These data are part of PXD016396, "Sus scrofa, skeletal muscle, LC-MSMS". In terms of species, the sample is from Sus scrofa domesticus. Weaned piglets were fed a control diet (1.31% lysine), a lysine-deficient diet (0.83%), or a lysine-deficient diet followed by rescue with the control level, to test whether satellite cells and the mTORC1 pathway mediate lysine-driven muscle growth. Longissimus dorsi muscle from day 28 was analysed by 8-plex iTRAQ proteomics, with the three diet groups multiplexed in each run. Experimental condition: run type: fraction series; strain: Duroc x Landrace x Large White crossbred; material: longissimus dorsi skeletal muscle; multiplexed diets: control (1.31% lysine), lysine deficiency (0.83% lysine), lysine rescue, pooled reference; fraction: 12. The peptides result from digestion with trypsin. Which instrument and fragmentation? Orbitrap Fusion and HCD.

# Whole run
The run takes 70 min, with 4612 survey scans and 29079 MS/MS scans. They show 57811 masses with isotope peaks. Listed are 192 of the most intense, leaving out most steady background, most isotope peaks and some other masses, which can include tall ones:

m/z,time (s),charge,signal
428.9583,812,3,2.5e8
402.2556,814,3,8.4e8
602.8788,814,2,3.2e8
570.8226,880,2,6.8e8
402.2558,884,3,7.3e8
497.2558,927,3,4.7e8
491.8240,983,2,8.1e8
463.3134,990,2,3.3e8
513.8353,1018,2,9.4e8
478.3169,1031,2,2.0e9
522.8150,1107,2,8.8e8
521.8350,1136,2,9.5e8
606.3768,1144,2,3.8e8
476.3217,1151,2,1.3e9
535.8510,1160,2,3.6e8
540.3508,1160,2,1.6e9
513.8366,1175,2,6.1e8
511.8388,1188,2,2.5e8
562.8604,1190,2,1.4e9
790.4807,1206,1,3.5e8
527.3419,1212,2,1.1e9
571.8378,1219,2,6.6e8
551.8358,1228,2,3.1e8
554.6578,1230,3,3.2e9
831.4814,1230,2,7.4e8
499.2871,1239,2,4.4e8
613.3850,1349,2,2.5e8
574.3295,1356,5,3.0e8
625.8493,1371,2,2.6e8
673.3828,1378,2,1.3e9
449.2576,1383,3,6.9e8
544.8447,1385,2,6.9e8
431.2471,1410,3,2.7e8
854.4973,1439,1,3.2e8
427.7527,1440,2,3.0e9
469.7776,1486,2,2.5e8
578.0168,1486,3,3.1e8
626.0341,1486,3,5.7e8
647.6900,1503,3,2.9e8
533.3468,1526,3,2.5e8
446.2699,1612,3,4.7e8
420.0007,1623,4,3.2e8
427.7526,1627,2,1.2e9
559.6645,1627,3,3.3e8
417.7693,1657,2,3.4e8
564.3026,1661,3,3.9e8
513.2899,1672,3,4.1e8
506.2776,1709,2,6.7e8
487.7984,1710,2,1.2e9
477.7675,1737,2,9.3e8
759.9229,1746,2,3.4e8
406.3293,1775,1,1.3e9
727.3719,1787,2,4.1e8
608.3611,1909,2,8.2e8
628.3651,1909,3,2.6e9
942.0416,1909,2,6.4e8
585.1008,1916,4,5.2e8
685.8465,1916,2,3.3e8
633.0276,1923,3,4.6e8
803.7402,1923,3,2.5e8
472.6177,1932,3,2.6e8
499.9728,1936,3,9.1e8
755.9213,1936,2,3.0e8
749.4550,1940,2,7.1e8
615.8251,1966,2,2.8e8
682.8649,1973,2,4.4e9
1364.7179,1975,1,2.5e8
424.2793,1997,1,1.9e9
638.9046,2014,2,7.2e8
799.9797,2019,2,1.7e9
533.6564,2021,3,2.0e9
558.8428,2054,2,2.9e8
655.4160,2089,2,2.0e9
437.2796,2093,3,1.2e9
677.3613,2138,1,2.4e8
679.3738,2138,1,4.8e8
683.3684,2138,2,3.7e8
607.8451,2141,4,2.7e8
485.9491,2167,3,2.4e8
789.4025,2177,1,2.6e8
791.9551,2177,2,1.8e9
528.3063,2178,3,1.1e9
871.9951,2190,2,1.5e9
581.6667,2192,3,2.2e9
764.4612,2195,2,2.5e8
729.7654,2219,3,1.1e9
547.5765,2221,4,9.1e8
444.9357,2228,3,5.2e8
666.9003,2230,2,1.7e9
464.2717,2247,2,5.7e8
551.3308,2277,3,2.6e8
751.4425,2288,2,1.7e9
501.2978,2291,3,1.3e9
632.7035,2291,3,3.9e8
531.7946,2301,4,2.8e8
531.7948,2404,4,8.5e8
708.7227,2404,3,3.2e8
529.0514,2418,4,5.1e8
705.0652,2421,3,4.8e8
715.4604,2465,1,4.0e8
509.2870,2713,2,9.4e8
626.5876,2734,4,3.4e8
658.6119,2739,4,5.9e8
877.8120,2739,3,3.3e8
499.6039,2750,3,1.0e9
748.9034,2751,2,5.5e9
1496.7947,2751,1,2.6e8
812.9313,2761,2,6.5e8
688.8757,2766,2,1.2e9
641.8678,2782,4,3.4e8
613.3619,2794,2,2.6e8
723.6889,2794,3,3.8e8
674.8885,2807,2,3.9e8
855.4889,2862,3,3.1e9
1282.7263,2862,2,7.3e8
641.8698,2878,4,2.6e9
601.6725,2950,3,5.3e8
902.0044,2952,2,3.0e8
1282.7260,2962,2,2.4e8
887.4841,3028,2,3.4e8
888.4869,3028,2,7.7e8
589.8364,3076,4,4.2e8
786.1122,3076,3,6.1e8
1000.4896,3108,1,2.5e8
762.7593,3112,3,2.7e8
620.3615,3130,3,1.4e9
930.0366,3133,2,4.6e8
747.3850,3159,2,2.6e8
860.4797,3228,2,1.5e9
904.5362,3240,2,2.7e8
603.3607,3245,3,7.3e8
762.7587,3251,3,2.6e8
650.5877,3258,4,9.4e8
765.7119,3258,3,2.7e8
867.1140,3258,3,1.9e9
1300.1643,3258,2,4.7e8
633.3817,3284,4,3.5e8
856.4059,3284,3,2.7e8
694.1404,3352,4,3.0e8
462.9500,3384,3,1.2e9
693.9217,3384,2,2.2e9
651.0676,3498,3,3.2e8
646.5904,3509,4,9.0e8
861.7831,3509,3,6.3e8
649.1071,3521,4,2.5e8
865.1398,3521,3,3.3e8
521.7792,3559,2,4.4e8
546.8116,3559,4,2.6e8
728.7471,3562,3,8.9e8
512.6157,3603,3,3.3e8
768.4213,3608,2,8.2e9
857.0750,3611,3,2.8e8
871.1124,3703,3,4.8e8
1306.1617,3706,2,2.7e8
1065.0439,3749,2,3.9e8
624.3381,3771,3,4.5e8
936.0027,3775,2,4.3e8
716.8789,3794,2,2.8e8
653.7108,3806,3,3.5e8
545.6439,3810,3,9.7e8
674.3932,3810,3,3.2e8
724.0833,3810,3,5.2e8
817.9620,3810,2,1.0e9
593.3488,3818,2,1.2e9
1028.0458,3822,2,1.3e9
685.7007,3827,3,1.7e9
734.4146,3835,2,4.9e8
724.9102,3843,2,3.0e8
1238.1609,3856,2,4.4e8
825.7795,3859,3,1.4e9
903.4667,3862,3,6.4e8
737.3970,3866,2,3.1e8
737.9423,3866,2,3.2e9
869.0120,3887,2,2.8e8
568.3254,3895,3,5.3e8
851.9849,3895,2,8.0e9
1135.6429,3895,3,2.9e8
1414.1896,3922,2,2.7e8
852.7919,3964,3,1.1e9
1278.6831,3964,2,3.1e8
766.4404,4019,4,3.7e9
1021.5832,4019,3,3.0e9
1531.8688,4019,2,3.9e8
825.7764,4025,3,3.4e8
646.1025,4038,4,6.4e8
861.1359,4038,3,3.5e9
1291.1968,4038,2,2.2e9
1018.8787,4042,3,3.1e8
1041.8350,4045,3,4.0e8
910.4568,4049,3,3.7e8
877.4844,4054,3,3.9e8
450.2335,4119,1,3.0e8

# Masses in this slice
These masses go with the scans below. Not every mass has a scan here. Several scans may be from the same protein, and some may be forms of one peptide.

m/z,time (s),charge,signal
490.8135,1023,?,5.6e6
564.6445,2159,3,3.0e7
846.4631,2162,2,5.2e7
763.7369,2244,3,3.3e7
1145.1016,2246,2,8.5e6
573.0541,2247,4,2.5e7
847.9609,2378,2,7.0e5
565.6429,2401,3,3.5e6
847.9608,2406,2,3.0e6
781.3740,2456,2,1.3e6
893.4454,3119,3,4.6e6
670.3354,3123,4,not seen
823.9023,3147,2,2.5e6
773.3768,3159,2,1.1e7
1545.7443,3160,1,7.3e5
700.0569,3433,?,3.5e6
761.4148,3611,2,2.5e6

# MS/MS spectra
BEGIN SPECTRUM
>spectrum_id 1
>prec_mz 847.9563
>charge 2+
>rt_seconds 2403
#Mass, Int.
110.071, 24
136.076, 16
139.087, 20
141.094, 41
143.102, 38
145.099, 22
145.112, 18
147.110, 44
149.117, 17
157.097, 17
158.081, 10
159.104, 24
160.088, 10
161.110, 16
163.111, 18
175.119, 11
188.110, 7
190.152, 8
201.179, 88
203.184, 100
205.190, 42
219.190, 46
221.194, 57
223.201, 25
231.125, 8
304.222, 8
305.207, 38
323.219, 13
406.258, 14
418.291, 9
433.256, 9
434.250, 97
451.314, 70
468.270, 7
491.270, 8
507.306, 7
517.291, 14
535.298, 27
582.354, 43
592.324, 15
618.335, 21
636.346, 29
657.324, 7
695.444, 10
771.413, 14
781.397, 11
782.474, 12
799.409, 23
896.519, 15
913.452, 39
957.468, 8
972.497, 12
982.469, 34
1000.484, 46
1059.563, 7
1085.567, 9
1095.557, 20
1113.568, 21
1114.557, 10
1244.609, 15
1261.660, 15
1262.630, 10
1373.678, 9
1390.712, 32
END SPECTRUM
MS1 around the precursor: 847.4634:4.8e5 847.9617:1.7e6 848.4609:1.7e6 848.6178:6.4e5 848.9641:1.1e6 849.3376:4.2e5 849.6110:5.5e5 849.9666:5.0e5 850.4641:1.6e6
Call: [iTRAQ8plex]-ETTYNSIMK[iTRAQ8plex]
How sure: 99%
Other contenders: none close
Peaks accounted for: b(1) = 434.25 | y(1) = 451.31 | b(6) = 1000.48 | y(2) = 582.35 | b(5) = 913.45 | b(6)-H2O = 982.47 | b(3) = 636.35 | b(2) = 535.30 | b(4) = 799.41 | b(3)-H2O = 618.34 | b(7) = 1113.57 | b(7)-H2O = 1095.56 | imm(Y) = 136.08 | y(8) = 1261.66 | b(8) = 1244.61 | y(5) = 896.52 | a(4) = 771.41 | a(1) = 406.26 | b(2)-H2O = 517.29 | y(4) = 782.47 | b(4)-H2O = 781.40 | y(3) = 695.44 | a(7) = 1085.57 | y(6) = 1059.56 | a(2) = 507.31

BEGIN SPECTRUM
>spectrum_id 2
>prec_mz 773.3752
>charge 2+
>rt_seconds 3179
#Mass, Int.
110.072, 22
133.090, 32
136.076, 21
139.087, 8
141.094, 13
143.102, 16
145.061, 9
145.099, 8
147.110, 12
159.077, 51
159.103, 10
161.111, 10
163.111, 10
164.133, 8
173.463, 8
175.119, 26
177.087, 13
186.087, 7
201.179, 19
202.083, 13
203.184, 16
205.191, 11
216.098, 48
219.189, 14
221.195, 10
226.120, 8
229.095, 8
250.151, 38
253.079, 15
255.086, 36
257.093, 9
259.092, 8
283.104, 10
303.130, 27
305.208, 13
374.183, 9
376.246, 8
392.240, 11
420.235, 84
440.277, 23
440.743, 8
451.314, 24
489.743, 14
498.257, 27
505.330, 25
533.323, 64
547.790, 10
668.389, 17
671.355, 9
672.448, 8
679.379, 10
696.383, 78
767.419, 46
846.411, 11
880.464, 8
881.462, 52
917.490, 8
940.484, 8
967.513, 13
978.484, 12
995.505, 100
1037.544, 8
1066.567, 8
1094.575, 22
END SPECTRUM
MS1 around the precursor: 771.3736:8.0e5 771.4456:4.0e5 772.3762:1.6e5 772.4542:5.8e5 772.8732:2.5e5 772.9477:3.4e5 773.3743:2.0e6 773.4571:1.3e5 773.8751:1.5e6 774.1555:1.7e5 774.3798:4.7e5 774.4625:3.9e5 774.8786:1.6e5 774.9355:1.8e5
Call: [iTRAQ8plex]-DLYANNVMSGGT
How sure: 99%
Other contenders: none close
Peaks accounted for: b(6) = 995.51 | b(1) = 420.24 | b(3) = 696.38 | b(2) = 533.32 | b(5) = 881.46 | y(2)-H2O = 159.08 | y(3)-H2O = 216.10 | b(4) = 767.42 | y(4)-H2O = 303.13 | a(2) = 505.33 | b(7) = 1094.58 | imm(Y) = 136.08 | a(3) = 668.39 | int(SGG) = 202.08 | a(6) = 967.51 | y(2) = 177.09 | b(6)-NH3 = 978.48 | a(1) = 392.24 | int(SG) = 145.06 | int(AN) = 186.09

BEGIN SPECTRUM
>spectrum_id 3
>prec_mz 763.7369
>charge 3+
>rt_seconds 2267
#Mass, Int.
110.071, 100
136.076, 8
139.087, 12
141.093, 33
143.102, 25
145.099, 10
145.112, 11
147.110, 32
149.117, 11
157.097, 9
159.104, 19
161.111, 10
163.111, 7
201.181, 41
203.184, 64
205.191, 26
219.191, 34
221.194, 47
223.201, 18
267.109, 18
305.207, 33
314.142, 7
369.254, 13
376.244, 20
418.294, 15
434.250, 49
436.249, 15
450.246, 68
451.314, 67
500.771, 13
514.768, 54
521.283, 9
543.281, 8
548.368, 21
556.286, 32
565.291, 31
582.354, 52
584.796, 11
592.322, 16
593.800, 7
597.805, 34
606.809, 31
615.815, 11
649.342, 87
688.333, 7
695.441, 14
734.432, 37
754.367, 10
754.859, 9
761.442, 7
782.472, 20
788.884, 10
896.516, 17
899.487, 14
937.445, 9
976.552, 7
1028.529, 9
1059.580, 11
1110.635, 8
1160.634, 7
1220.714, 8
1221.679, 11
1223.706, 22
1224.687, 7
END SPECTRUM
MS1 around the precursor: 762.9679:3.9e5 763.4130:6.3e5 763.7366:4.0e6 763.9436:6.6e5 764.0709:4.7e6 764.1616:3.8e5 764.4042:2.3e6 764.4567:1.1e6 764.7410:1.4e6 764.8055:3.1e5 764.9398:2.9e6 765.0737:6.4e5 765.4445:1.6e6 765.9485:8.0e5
Compared with scan 1, this peptide measures about 594.29 Da heavier. Shared peaks include scan 1's b(1), y(1), y(2), y(3), y(4), y(5) and y(6).
Call: [iTRAQ8plex]-ESAGIHETTYNSIMK[iTRAQ8plex]
How sure: 99%
Other contenders: none close
Peaks accounted for: imm(H) = 110.07 | b(4) = 649.34 | b(6)++ = 450.25 | y(1) = 451.31 | b(7)++ = 514.77 | y(2) = 582.35 | b(1) = 434.25 | b(8)-H2O++ = 556.29 | b(8)++ = 565.29 | b(9)-H2O++ = 606.81 | y(4) = 782.47 | int(HE) = 267.11 | y(5) = 896.52 | b(3) = 592.32 | b(6) = 899.49 | y(3) = 695.44 | y(6) = 1059.58 | b(9)++ = 615.82 | b(11)++ = 754.37 | b(12)-H2O++ = 788.88 | b(2) = 521.28 | b(7) = 1028.53 | imm(Y) = 136.08 | y(7) = 1160.63 | b(10)-H2O++ = 688.33

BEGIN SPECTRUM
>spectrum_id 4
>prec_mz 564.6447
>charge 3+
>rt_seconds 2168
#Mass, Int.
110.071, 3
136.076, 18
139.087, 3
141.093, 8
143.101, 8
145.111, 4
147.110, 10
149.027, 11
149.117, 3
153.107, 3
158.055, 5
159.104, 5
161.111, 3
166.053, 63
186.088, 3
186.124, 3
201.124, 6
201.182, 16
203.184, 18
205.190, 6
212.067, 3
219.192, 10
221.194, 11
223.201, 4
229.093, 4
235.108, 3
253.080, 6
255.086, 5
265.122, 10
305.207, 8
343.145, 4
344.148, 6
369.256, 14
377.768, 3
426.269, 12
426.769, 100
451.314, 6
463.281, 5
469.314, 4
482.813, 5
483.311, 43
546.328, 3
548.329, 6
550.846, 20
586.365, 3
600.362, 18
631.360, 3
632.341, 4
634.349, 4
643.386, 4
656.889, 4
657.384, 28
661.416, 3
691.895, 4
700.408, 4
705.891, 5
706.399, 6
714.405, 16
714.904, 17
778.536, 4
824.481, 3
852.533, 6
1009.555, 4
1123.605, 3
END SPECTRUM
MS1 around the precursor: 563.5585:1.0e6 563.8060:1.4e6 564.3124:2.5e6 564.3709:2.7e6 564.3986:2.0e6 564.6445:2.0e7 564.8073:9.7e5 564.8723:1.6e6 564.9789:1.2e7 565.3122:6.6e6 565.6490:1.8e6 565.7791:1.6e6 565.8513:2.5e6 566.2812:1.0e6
Call: [iTRAQ8plex]-K[iTRAQ8plex]DLYANNVM[Oxidation]
How sure: 99%
Other contenders: none close
Peaks accounted for: b(2)++ = 426.77 | y(1) = 166.05 | b(3)++ = 483.31 | b(6)++ = 657.38 | imm(Y) = 136.08 | b(5)++ = 600.36 | b(7)++ isotope = 714.90 | b(7)++ = 714.41 | b(1)++ = 369.26 | y(2) = 265.12 | b(7)-NH3++ isotope = 706.40 | y(2)-CH4SO = 201.12 | b(2) = 852.53 | b(7)-NH3++ = 705.89 | int(NN) = 229.09 | int(AN) = 186.09 | int(YA) = 235.11

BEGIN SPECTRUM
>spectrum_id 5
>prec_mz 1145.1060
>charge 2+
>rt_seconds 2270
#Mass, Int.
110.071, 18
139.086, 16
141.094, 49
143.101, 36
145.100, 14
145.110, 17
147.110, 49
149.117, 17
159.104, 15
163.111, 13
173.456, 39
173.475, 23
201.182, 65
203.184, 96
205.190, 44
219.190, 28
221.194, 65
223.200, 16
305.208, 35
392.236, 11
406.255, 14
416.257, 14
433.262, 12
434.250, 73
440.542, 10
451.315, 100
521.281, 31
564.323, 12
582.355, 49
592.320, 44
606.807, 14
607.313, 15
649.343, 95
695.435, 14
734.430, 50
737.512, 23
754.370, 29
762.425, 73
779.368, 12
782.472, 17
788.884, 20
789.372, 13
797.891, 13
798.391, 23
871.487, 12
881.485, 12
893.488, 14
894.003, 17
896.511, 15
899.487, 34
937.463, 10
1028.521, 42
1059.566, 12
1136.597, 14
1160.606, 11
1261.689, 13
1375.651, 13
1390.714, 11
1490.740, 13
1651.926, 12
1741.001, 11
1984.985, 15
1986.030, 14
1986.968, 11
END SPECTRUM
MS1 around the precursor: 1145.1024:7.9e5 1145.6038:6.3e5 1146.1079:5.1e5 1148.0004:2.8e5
The same neutral mass as scan 3, in a different charge state and at about the same time. The peaks in common include scan 3's b(7), b(11)++, y(1), y(2), y(3), y(4), y(5) and y(6).
Call: [iTRAQ8plex]-ESAGIHETTYNSIMK[iTRAQ8plex]
How sure: 99%
Other contenders: none close
Peaks accounted for: y(1) = 451.32 | b(4) = 649.34 | b(5) = 762.43 | b(1) = 434.25 | a(5) = 734.43 | y(2) = 582.36 | b(3) = 592.32 | b(7) = 1028.52 | whole tag = 305.21 | b(6) = 899.49 | b(2) = 521.28 | b(11)++ = 754.37 | b(12)++ isotope = 798.39 | b(12)-H2O++ = 788.88 | imm(H) = 110.07 | y(4) = 782.47 | y(5) = 896.51 | b(9)-H2O++ isotope = 607.31 | b(9)-H2O++ = 606.81 | a(1) = 406.26 | prec-NH3++ = 1136.60 | y(3) = 695.44 | b(12)++ = 797.89 | y(8) = 1261.69 | b(12)-NH3++ = 789.37 | b(10)-H2O = 1375.65 | y(6) = 1059.57 | b(6)-H2O = 881.49 | a(6) = 871.49 | a(3) = 564.32 | y(7) = 1160.61 | y(9) = 1390.71

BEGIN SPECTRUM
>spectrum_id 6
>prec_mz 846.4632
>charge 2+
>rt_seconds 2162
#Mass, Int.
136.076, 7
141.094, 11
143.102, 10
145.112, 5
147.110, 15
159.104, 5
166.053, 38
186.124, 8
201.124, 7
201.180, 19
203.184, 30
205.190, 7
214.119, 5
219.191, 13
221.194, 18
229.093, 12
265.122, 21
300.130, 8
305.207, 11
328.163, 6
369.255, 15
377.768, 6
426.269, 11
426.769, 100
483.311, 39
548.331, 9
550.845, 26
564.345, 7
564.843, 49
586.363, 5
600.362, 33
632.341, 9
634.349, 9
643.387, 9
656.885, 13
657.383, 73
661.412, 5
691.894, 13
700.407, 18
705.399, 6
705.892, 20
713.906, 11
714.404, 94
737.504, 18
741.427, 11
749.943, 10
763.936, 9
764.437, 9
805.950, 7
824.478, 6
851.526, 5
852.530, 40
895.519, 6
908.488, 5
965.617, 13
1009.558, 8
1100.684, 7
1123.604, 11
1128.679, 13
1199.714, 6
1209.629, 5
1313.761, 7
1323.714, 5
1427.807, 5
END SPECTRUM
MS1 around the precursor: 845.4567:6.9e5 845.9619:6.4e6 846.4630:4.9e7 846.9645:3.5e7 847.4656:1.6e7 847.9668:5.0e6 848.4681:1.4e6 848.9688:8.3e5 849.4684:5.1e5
Same neutral mass as scan 4, in a different charge state and at about the same time. Recurring here: that scan's b(2), b(5)++, b(6)++, b(7)++, y(1) and y(2).
Call: [iTRAQ8plex]-K[iTRAQ8plex]DLYANNVM[Oxidation]
How sure: 99%
Other contenders: none close
Peaks accounted for: b(7)++ = 714.40 | b(6)++ = 657.38 | b(4)++ = 564.84 | b(2) = 852.53 | y(1) = 166.05 | b(5)++ = 600.36 | y(2) = 265.12 | b(7)-NH3++ = 705.89 | b(1) = 737.50 | b(3) = 965.62 | b(4) = 1128.68 | int(NN) = 229.09 | b(8)++ isotope = 764.44 | b(8)++ = 763.94 | int(NV-CO) = 186.12 | int(ANN) = 300.13 | a(4) = 1100.68 | b(6) = 1313.76 | imm(Y) = 136.08 | y(2)-CH4SO = 201.12 | b(7)-H2O++ = 705.40 | b(5) = 1199.71 | int(NV) = 214.12 | b(7) = 1427.81

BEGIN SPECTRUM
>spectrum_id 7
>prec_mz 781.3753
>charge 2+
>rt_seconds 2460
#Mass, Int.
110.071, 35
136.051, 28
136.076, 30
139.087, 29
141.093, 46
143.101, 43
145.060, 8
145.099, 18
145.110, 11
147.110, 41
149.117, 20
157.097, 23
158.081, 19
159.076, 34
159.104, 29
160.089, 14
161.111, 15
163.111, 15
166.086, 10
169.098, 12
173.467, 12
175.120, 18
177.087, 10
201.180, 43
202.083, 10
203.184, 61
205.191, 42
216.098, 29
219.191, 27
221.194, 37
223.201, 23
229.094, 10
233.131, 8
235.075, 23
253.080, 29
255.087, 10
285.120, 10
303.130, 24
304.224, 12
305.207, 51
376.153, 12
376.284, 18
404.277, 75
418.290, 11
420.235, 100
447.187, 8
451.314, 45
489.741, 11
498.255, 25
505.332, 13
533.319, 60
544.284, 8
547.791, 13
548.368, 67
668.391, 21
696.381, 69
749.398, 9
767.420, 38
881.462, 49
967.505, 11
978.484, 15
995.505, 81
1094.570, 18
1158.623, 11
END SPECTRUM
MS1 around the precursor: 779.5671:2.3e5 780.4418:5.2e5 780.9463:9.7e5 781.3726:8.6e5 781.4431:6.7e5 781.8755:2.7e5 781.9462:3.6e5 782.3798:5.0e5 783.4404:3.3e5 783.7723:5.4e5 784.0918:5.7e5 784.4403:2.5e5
Against scan 2, this peptide measures about 16.00 Da heavier. Recurring here: that scan's b(1), b(2), b(3), b(4), b(5), b(6), b(7) and y(2).
Call: [iTRAQ8plex]-DLYANNVM[Oxidation]SGGT
How sure: 99%
Other contenders: none close
Peaks accounted for: b(1) = 420.24 | b(6) = 995.51 | b(3) = 696.38 | b(2) = 533.32 | b(5) = 881.46 | b(4) = 767.42 | y(2)-H2O = 159.08 | imm(Y) = 136.08 | y(3)-H2O = 216.10 | y(4)-H2O = 303.13 | a(3) = 668.39 | b(7) = 1094.57 | b(6)-NH3 = 978.48 | a(2) = 505.33 | a(6) = 967.51 | y(2) = 177.09 | int(SGG) = 202.08

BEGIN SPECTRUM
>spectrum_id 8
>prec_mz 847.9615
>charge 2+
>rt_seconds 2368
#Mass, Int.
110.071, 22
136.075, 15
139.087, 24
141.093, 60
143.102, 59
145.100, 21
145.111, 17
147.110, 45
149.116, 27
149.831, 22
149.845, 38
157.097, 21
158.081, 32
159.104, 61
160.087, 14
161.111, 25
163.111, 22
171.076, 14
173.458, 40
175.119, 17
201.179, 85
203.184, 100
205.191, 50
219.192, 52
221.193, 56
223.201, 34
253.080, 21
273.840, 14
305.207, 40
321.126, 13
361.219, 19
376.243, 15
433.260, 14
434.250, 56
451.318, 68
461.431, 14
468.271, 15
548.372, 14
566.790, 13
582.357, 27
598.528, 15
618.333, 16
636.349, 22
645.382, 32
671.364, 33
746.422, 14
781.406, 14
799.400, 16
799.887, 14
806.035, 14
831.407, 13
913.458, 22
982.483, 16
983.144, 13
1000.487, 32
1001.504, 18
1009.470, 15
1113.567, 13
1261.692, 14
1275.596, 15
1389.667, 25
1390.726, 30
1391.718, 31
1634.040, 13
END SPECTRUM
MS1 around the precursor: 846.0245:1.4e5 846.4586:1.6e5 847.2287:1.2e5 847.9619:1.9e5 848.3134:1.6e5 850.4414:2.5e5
The same precursor as scan 1. The peaks in common include that scan's b(1), b(3), b(4), b(5), b(6), b(7), y(1) and y(2).
Call: [iTRAQ8plex]-ETTYNSIMK[iTRAQ8plex]
How sure: 99%
Other contenders: none close
Peaks accounted for: y(1) = 451.32 | b(1) = 434.25 | b(6) = 1000.49 | y(2) = 582.36 | b(5) = 913.46 | b(3) = 636.35 | b(3)-H2O = 618.33 | b(6)-H2O = 982.48 | b(4) = 799.40 | imm(Y) = 136.08 | b(4)-H2O = 781.41 | y(8) = 1261.69 | b(7) = 1113.57

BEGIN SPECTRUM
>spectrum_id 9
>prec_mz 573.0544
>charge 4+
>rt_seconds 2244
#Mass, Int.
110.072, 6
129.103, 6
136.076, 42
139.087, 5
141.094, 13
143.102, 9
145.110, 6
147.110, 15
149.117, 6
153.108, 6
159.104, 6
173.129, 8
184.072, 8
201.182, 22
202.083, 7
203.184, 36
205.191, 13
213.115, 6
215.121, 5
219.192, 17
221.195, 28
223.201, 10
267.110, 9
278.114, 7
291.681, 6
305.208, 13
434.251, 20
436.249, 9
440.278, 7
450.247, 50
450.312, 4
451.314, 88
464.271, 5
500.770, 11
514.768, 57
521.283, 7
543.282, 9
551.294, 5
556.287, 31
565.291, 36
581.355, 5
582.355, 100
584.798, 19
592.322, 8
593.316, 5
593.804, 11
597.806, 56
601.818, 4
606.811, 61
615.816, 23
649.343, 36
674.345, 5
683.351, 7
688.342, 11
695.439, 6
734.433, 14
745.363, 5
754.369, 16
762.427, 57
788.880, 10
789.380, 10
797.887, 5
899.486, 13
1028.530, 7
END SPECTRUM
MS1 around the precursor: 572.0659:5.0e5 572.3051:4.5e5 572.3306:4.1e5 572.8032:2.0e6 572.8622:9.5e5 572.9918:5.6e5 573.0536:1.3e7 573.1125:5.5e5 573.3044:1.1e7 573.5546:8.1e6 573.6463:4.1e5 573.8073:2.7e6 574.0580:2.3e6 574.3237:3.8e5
The same neutral mass as scan 3, in a different charge state and at about the same time. The peaks in common include scan 3's b(7), b(7)++, b(8)++, b(9)++, b(11)++, y(1), y(2) and y(3).
Call: [iTRAQ8plex]-ESAGIHETTYNSIMK[iTRAQ8plex]
How sure: 99%
Other contenders: none close
Peaks accounted for: y(2) = 582.36 | y(1) = 451.31 | b(9)-H2O++ = 606.81 | b(5) = 762.43 | b(7)++ = 514.77 | b(6)++ = 450.25 | imm(Y) = 136.08 | b(8)++ = 565.29 | b(4) = 649.34 | b(8)-H2O++ = 556.29 | b(9)++ = 615.82 | b(1) = 434.25 | b(11)++ = 754.37 | a(5) = 734.43 | b(6) = 899.49 | b(10)-H2O++ = 688.34 | b(12)-NH3++ = 789.38 | b(12)-H2O++ = 788.88 | int(HE) = 267.11 | int(NS-H2O) = 184.07 | b(3) = 592.32 | b(2) = 521.28 | b(7) = 1028.53 | int(NS) = 202.08 | int(YN) = 278.11 | imm(H) = 110.07 | y(2)++ = 291.68 | y(3) = 695.44 | b(11)-H2O++ = 745.36 | b(12)++ = 797.89

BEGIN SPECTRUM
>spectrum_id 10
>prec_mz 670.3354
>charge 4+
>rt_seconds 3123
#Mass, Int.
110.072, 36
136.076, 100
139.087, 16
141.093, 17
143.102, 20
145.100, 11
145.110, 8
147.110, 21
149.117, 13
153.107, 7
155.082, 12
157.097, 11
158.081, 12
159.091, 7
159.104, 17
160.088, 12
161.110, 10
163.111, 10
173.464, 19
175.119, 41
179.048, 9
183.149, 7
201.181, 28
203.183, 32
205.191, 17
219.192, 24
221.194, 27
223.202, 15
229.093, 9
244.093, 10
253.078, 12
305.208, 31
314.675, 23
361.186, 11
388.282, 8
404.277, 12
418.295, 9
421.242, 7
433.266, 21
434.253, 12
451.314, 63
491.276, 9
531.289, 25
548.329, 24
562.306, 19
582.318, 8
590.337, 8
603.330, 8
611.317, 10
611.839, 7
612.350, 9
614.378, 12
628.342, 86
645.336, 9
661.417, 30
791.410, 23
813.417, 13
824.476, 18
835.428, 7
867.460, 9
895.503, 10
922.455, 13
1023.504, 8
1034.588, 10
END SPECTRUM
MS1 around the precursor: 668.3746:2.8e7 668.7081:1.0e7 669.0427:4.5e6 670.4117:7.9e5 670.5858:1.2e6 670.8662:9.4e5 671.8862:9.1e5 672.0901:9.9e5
Call: K[iTRAQ8plex]DLYANNVMSGGTTMYPGIADR
How sure: 85%
Other contenders: [iTRAQ8plex]-KDLYANNVMSGGTTMYPGIADR 10%
Peaks accounted for, taking the likeliest candidate: imm(Y) = 136.08 | y(6) = 628.34 | y(1) = 175.12 | b(3) = 661.42 | y(5) = 531.29 | b(2) = 548.33 | y(7) = 791.41 | y(6)++ = 314.68 | b(7)++ = 562.31 | b(4) = 824.48 | y(8) = 922.46 | y(3) = 361.19 | y(6)-NH3 = 611.32 | b(5) = 895.50 | y(9) = 1023.50 | b(8)-NH3++ = 603.33 | b(8)++ = 611.84

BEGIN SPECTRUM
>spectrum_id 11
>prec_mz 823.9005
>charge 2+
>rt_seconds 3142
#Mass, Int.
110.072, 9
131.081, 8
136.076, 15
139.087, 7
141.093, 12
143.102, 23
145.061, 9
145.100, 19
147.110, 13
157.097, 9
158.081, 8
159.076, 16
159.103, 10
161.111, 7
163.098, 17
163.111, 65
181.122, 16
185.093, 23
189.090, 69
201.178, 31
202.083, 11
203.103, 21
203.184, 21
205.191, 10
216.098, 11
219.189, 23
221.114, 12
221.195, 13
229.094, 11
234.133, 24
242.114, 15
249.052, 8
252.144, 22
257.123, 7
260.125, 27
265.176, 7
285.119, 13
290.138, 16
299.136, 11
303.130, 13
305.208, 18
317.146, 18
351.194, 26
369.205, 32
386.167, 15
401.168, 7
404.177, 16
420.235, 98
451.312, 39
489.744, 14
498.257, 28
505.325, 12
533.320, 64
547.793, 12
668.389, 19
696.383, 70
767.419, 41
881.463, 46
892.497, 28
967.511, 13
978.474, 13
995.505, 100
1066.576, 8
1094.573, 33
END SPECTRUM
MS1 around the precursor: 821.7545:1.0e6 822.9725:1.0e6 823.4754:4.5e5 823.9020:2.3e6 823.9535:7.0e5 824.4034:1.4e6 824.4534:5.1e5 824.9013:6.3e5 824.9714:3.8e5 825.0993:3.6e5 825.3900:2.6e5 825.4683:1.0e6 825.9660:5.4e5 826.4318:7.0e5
Against scan 2, this peptide measures about 101.05 Da heavier. Recurring here: scan 2's b(1), b(2), b(3), b(4), b(5), b(6) and b(7).
Call: [iTRAQ8plex]-DLYANNVMSGGTT
How sure: 99%
Other contenders: none close
Peaks accounted for: b(6) = 995.51 | b(1) = 420.24 | b(3) = 696.38 | b(2) = 533.32 | b(5) = 881.46 | b(4) = 767.42 | b(7) = 1094.57 | y(3)-H2O = 260.13 | y(2)-H2O = 203.10 | a(3) = 668.39 | y(4)-H2O = 317.15 | y(5)-H2O = 404.18 | int(GT) = 159.08 | imm(Y) = 136.08 | a(6) = 967.51 | int(SGGT) = 303.13 | b(6)-NH3 = 978.47 | a(2) = 505.33 | y(2) = 221.11 | int(SGG) = 202.08 | int(GGT) = 216.10 | int(NN) = 229.09 | int(SG) = 145.06 | a(7) = 1066.58 | int(GT-CO) = 131.08

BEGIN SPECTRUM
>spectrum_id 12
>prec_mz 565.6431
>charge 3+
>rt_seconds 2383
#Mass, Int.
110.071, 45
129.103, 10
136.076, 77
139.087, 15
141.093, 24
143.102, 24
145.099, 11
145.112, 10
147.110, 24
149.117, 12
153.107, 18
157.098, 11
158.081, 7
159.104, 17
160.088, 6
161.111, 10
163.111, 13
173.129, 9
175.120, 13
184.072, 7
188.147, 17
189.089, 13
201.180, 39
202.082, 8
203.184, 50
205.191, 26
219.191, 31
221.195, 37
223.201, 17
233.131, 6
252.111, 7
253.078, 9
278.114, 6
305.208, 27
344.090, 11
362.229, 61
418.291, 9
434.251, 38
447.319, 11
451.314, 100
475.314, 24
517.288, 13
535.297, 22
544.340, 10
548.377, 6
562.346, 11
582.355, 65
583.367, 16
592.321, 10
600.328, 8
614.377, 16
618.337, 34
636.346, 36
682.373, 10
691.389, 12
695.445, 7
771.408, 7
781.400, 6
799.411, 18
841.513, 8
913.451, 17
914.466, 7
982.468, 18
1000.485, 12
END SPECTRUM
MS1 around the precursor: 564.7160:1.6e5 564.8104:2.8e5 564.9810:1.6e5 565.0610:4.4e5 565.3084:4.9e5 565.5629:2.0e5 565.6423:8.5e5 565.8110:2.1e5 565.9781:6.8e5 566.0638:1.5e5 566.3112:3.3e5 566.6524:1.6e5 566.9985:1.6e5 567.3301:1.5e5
Same neutral mass as scan 8, at another charge and at about the same time. The peaks in common include that scan's b(1), b(3), b(4), b(5), b(6), y(1) and y(2).
Call: [iTRAQ8plex]-ETTYNSIMK[iTRAQ8plex]
How sure: 99%
Other contenders: none close
Peaks accounted for: y(1) = 451.31 | imm(Y) = 136.08 | y(2) = 582.36 | b(1) = 434.25 | b(3) = 636.35 | b(3)-H2O = 618.34 | whole tag = 305.21 | b(2) = 535.30 | b(4) = 799.41 | b(6)-H2O = 982.47 | b(5) = 913.45 | b(2)-H2O = 517.29 | b(6) = 1000.49 | y(3) = 695.45 | b(4)-H2O = 781.40

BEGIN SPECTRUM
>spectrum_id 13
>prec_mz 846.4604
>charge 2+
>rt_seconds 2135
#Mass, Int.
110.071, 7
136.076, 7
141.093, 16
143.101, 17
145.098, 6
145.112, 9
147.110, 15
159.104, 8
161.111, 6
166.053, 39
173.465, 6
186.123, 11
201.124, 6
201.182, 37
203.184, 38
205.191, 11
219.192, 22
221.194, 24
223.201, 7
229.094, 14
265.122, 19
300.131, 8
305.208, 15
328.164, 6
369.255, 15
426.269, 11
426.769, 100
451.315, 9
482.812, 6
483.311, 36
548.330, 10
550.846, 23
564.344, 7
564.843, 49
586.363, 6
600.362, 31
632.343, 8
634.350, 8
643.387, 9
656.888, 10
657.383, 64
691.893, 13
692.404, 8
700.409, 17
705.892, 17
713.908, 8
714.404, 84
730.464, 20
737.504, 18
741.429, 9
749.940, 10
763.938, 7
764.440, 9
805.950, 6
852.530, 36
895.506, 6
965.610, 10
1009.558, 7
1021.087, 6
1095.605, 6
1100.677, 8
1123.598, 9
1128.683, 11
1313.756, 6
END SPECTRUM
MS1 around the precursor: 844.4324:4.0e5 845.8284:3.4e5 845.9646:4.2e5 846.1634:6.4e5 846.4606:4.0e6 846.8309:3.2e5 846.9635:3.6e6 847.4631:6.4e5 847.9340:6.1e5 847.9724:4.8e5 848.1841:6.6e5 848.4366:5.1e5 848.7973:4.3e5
Same precursor as scan 6 and at about the same time. The peaks in common include that scan's b(4)++, b(5)++, b(6), b(6)++, b(7)++, b(8)++, y(1) and y(2).
Call: [iTRAQ8plex]-K[iTRAQ8plex]DLYANNVM[Oxidation]
How sure: 99%
Other contenders: none close
Peaks accounted for: b(7)++ = 714.40 | b(6)++ = 657.38 | b(4)++ = 564.84 | y(1) = 166.05 | b(2) = 852.53 | b(5)++ = 600.36 | y(2) = 265.12 | b(1) = 737.50 | b(7)-NH3++ = 705.89 | whole tag = 305.21 | b(4) = 1128.68 | b(3) = 965.61 | b(8)++ isotope = 764.44 | int(ANN) = 300.13 | b(8)++ = 763.94 | imm(Y) = 136.08 | y(2)-CH4SO = 201.12 | b(6) = 1313.76

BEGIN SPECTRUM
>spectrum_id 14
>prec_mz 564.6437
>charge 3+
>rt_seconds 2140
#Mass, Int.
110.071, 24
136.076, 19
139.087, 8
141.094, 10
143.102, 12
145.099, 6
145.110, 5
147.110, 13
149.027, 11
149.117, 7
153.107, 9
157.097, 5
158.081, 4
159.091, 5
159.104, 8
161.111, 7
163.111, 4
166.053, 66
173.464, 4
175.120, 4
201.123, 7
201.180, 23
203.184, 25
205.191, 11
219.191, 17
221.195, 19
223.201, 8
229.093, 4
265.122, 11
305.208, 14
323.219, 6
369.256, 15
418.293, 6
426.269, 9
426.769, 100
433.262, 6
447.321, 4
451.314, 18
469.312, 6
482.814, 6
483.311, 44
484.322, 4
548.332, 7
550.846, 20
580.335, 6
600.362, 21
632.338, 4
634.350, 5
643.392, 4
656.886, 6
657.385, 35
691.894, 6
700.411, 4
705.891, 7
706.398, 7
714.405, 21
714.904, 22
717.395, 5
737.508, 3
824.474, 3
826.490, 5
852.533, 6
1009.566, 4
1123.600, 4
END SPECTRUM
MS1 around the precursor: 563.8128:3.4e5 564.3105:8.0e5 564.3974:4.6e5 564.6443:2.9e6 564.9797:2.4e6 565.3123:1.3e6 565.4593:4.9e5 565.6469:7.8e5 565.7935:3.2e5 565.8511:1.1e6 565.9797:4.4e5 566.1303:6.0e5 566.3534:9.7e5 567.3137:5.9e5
Same neutral mass as scan 6, in a different charge state and at about the same time. Shared peaks include scan 6's b(1), b(2), b(5)++, b(6)++, b(7)++, y(1) and y(2).
Call: [iTRAQ8plex]-K[iTRAQ8plex]DLYANNVM[Oxidation]
How sure: 99%
Other contenders: none close
Peaks accounted for: b(2)++ = 426.77 | y(1) = 166.05 | b(3)++ = 483.31 | b(6)++ = 657.39 | b(7)++ isotope = 714.90 | b(5)++ = 600.36 | b(7)++ = 714.41 | imm(Y) = 136.08 | b(1)++ = 369.26 | whole tag = 305.21 | y(2) = 265.12 | b(7)-NH3++ isotope = 706.40 | b(7)-NH3++ = 705.89 | y(2)-CH4SO = 201.12 | b(2) = 852.53 | int(NN) = 229.09 | b(1) = 737.51

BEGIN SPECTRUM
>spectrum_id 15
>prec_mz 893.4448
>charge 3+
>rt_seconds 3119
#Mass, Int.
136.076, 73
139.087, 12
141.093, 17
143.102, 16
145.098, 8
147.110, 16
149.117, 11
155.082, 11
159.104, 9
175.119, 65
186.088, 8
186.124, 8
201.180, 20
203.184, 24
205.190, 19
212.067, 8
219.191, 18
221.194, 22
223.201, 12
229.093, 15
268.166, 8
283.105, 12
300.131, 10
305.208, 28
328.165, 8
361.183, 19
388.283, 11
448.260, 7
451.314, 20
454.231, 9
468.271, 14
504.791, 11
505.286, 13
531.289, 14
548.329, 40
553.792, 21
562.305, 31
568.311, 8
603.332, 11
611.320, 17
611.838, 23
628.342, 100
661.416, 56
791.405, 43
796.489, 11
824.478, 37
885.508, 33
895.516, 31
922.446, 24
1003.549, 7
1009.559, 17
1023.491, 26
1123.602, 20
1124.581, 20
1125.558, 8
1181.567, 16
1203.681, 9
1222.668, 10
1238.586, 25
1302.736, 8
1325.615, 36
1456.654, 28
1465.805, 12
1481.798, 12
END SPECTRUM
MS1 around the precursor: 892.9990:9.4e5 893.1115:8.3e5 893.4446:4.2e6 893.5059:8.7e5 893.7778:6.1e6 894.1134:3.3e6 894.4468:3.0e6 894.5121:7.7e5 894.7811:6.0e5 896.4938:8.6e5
The same neutral mass as scan 10, at another charge and at about the same time. Shared peaks include that scan's b(8)++, y(1), y(3), y(5), y(6), y(7), y(8) and y(9).
Call: K[iTRAQ8plex]DLYANNVMSGGTTMYPGIADR
How sure: 99%
Other contenders: none close
Peaks accounted for: y(6) = 628.34 | imm(Y) = 136.08 | y(1) = 175.12 | b(3) = 661.42 | y(7) = 791.41 | b(2) = 548.33 | b(4) = 824.48 | y(13) = 1325.62 | b(7)++ = 562.31 | b(5) = 895.52 | y(14) = 1456.65 | y(9) = 1023.49 | y(12) = 1238.59 | y(8) = 922.45 | b(8)++ = 611.84 | b(7)-NH3++ = 553.79 | b(7) = 1123.60 | y(3) = 361.18 | b(6) = 1009.56 | y(6)-NH3 = 611.32 | y(11) = 1181.57 | int(NN) = 229.09 | y(5) = 531.29 | b(6)++ = 505.29 | a(4) = 796.49 | b(8)-NH3++ = 603.33 | int(PG) = 155.08 | int(ANN) = 300.13 | b(8) = 1222.67 | int(PGIAD) = 454.23 | int(AN) = 186.09 | int(PGI) = 268.17 | b(5)++ = 448.26

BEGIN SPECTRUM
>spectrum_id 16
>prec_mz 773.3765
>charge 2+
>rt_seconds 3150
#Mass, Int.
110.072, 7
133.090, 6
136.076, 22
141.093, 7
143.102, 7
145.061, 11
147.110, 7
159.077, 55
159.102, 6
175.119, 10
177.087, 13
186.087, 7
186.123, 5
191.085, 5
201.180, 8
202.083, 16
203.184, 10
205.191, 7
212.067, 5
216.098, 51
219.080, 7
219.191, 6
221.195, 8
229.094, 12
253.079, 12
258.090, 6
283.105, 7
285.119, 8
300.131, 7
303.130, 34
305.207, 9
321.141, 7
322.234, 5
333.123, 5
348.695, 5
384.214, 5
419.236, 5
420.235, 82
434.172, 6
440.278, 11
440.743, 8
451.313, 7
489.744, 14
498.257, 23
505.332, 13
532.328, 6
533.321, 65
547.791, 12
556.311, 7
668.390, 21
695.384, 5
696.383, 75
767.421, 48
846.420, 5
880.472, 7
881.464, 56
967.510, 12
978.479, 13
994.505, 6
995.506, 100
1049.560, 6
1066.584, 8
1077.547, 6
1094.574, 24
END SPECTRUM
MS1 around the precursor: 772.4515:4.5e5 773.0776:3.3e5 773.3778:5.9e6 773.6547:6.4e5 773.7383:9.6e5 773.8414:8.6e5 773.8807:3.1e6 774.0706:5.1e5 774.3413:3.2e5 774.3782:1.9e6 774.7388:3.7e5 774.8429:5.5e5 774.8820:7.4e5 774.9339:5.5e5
Same precursor as scan 2 and at about the same time. Recurring here: scan 2's b(1), b(2), b(3), b(4), b(5), b(6), b(7) and y(2).
Call: [iTRAQ8plex]-DLYANNVMSGGT
How sure: 99%
Other contenders: none close
Peaks accounted for: b(6) = 995.51 | b(1) = 420.24 | b(3) = 696.38 | b(2) = 533.32 | b(5) = 881.46 | y(2)-H2O = 159.08 | y(3)-H2O = 216.10 | b(4) = 767.42 | y(4)-H2O = 303.13 | b(7) = 1094.57 | imm(Y) = 136.08 | a(3) = 668.39 | int(SGG) = 202.08 | a(2) = 505.33 | y(2) = 177.09 | b(6)-NH3 = 978.48 | int(NN) = 229.09 | a(6) = 967.51 | int(SG) = 145.06 | a(7) = 1066.58 | int(ANN) = 300.13 | int(MS) = 219.08 | int(AN) = 186.09 | y(4) = 321.14 | y(5)-H2O = 434.17 | b(7)-NH3 = 1077.55 | int(MS-CO) = 191.09 | int(MSGG) = 333.12

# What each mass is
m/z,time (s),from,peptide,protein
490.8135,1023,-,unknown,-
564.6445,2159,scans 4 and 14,[iTRAQ8plex]-K[iTRAQ8plex]DLYANNVM[Oxidation],ACTA1
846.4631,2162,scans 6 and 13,[iTRAQ8plex]-K[iTRAQ8plex]DLYANNVM[Oxidation],ACTA1
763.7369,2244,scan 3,[iTRAQ8plex]-ESAGIHETTYNSIMK[iTRAQ8plex],ACTA1
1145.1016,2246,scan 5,[iTRAQ8plex]-ESAGIHETTYNSIMK[iTRAQ8plex],ACTA1
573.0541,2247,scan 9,[iTRAQ8plex]-ESAGIHETTYNSIMK[iTRAQ8plex],ACTA1
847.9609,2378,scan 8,[iTRAQ8plex]-ETTYNSIMK[iTRAQ8plex],ACTA1
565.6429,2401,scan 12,[iTRAQ8plex]-ETTYNSIMK[iTRAQ8plex],ACTA1
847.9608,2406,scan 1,[iTRAQ8plex]-ETTYNSIMK[iTRAQ8plex],ACTA1
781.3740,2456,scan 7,[iTRAQ8plex]-DLYANNVM[Oxidation]SGGT,ACTA1
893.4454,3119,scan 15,K[iTRAQ8plex]DLYANNVMSGGTTMYPGIADR,ACTA1
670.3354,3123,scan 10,K[iTRAQ8plex]DLYANNVMSGGTTMYPGIADR (site uncertain),ACTA1
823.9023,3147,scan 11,[iTRAQ8plex]-DLYANNVMSGGTT,ACTA1
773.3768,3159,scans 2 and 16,[iTRAQ8plex]-DLYANNVMSGGT,ACTA1
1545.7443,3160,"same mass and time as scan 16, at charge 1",[iTRAQ8plex]-DLYANNVMSGGT,ACTA1
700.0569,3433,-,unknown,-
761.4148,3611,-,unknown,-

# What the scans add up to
- Scans 1, 2, 3, 4, 5, 6, 7, 8, 9, 10, 11, 12, 13, 14, 15 and 16: 6 peptides of Actin, alpha skeletal muscle (ACTA1, P68137). These scans cover residues 272-286 and 293-314 of its 377 residues.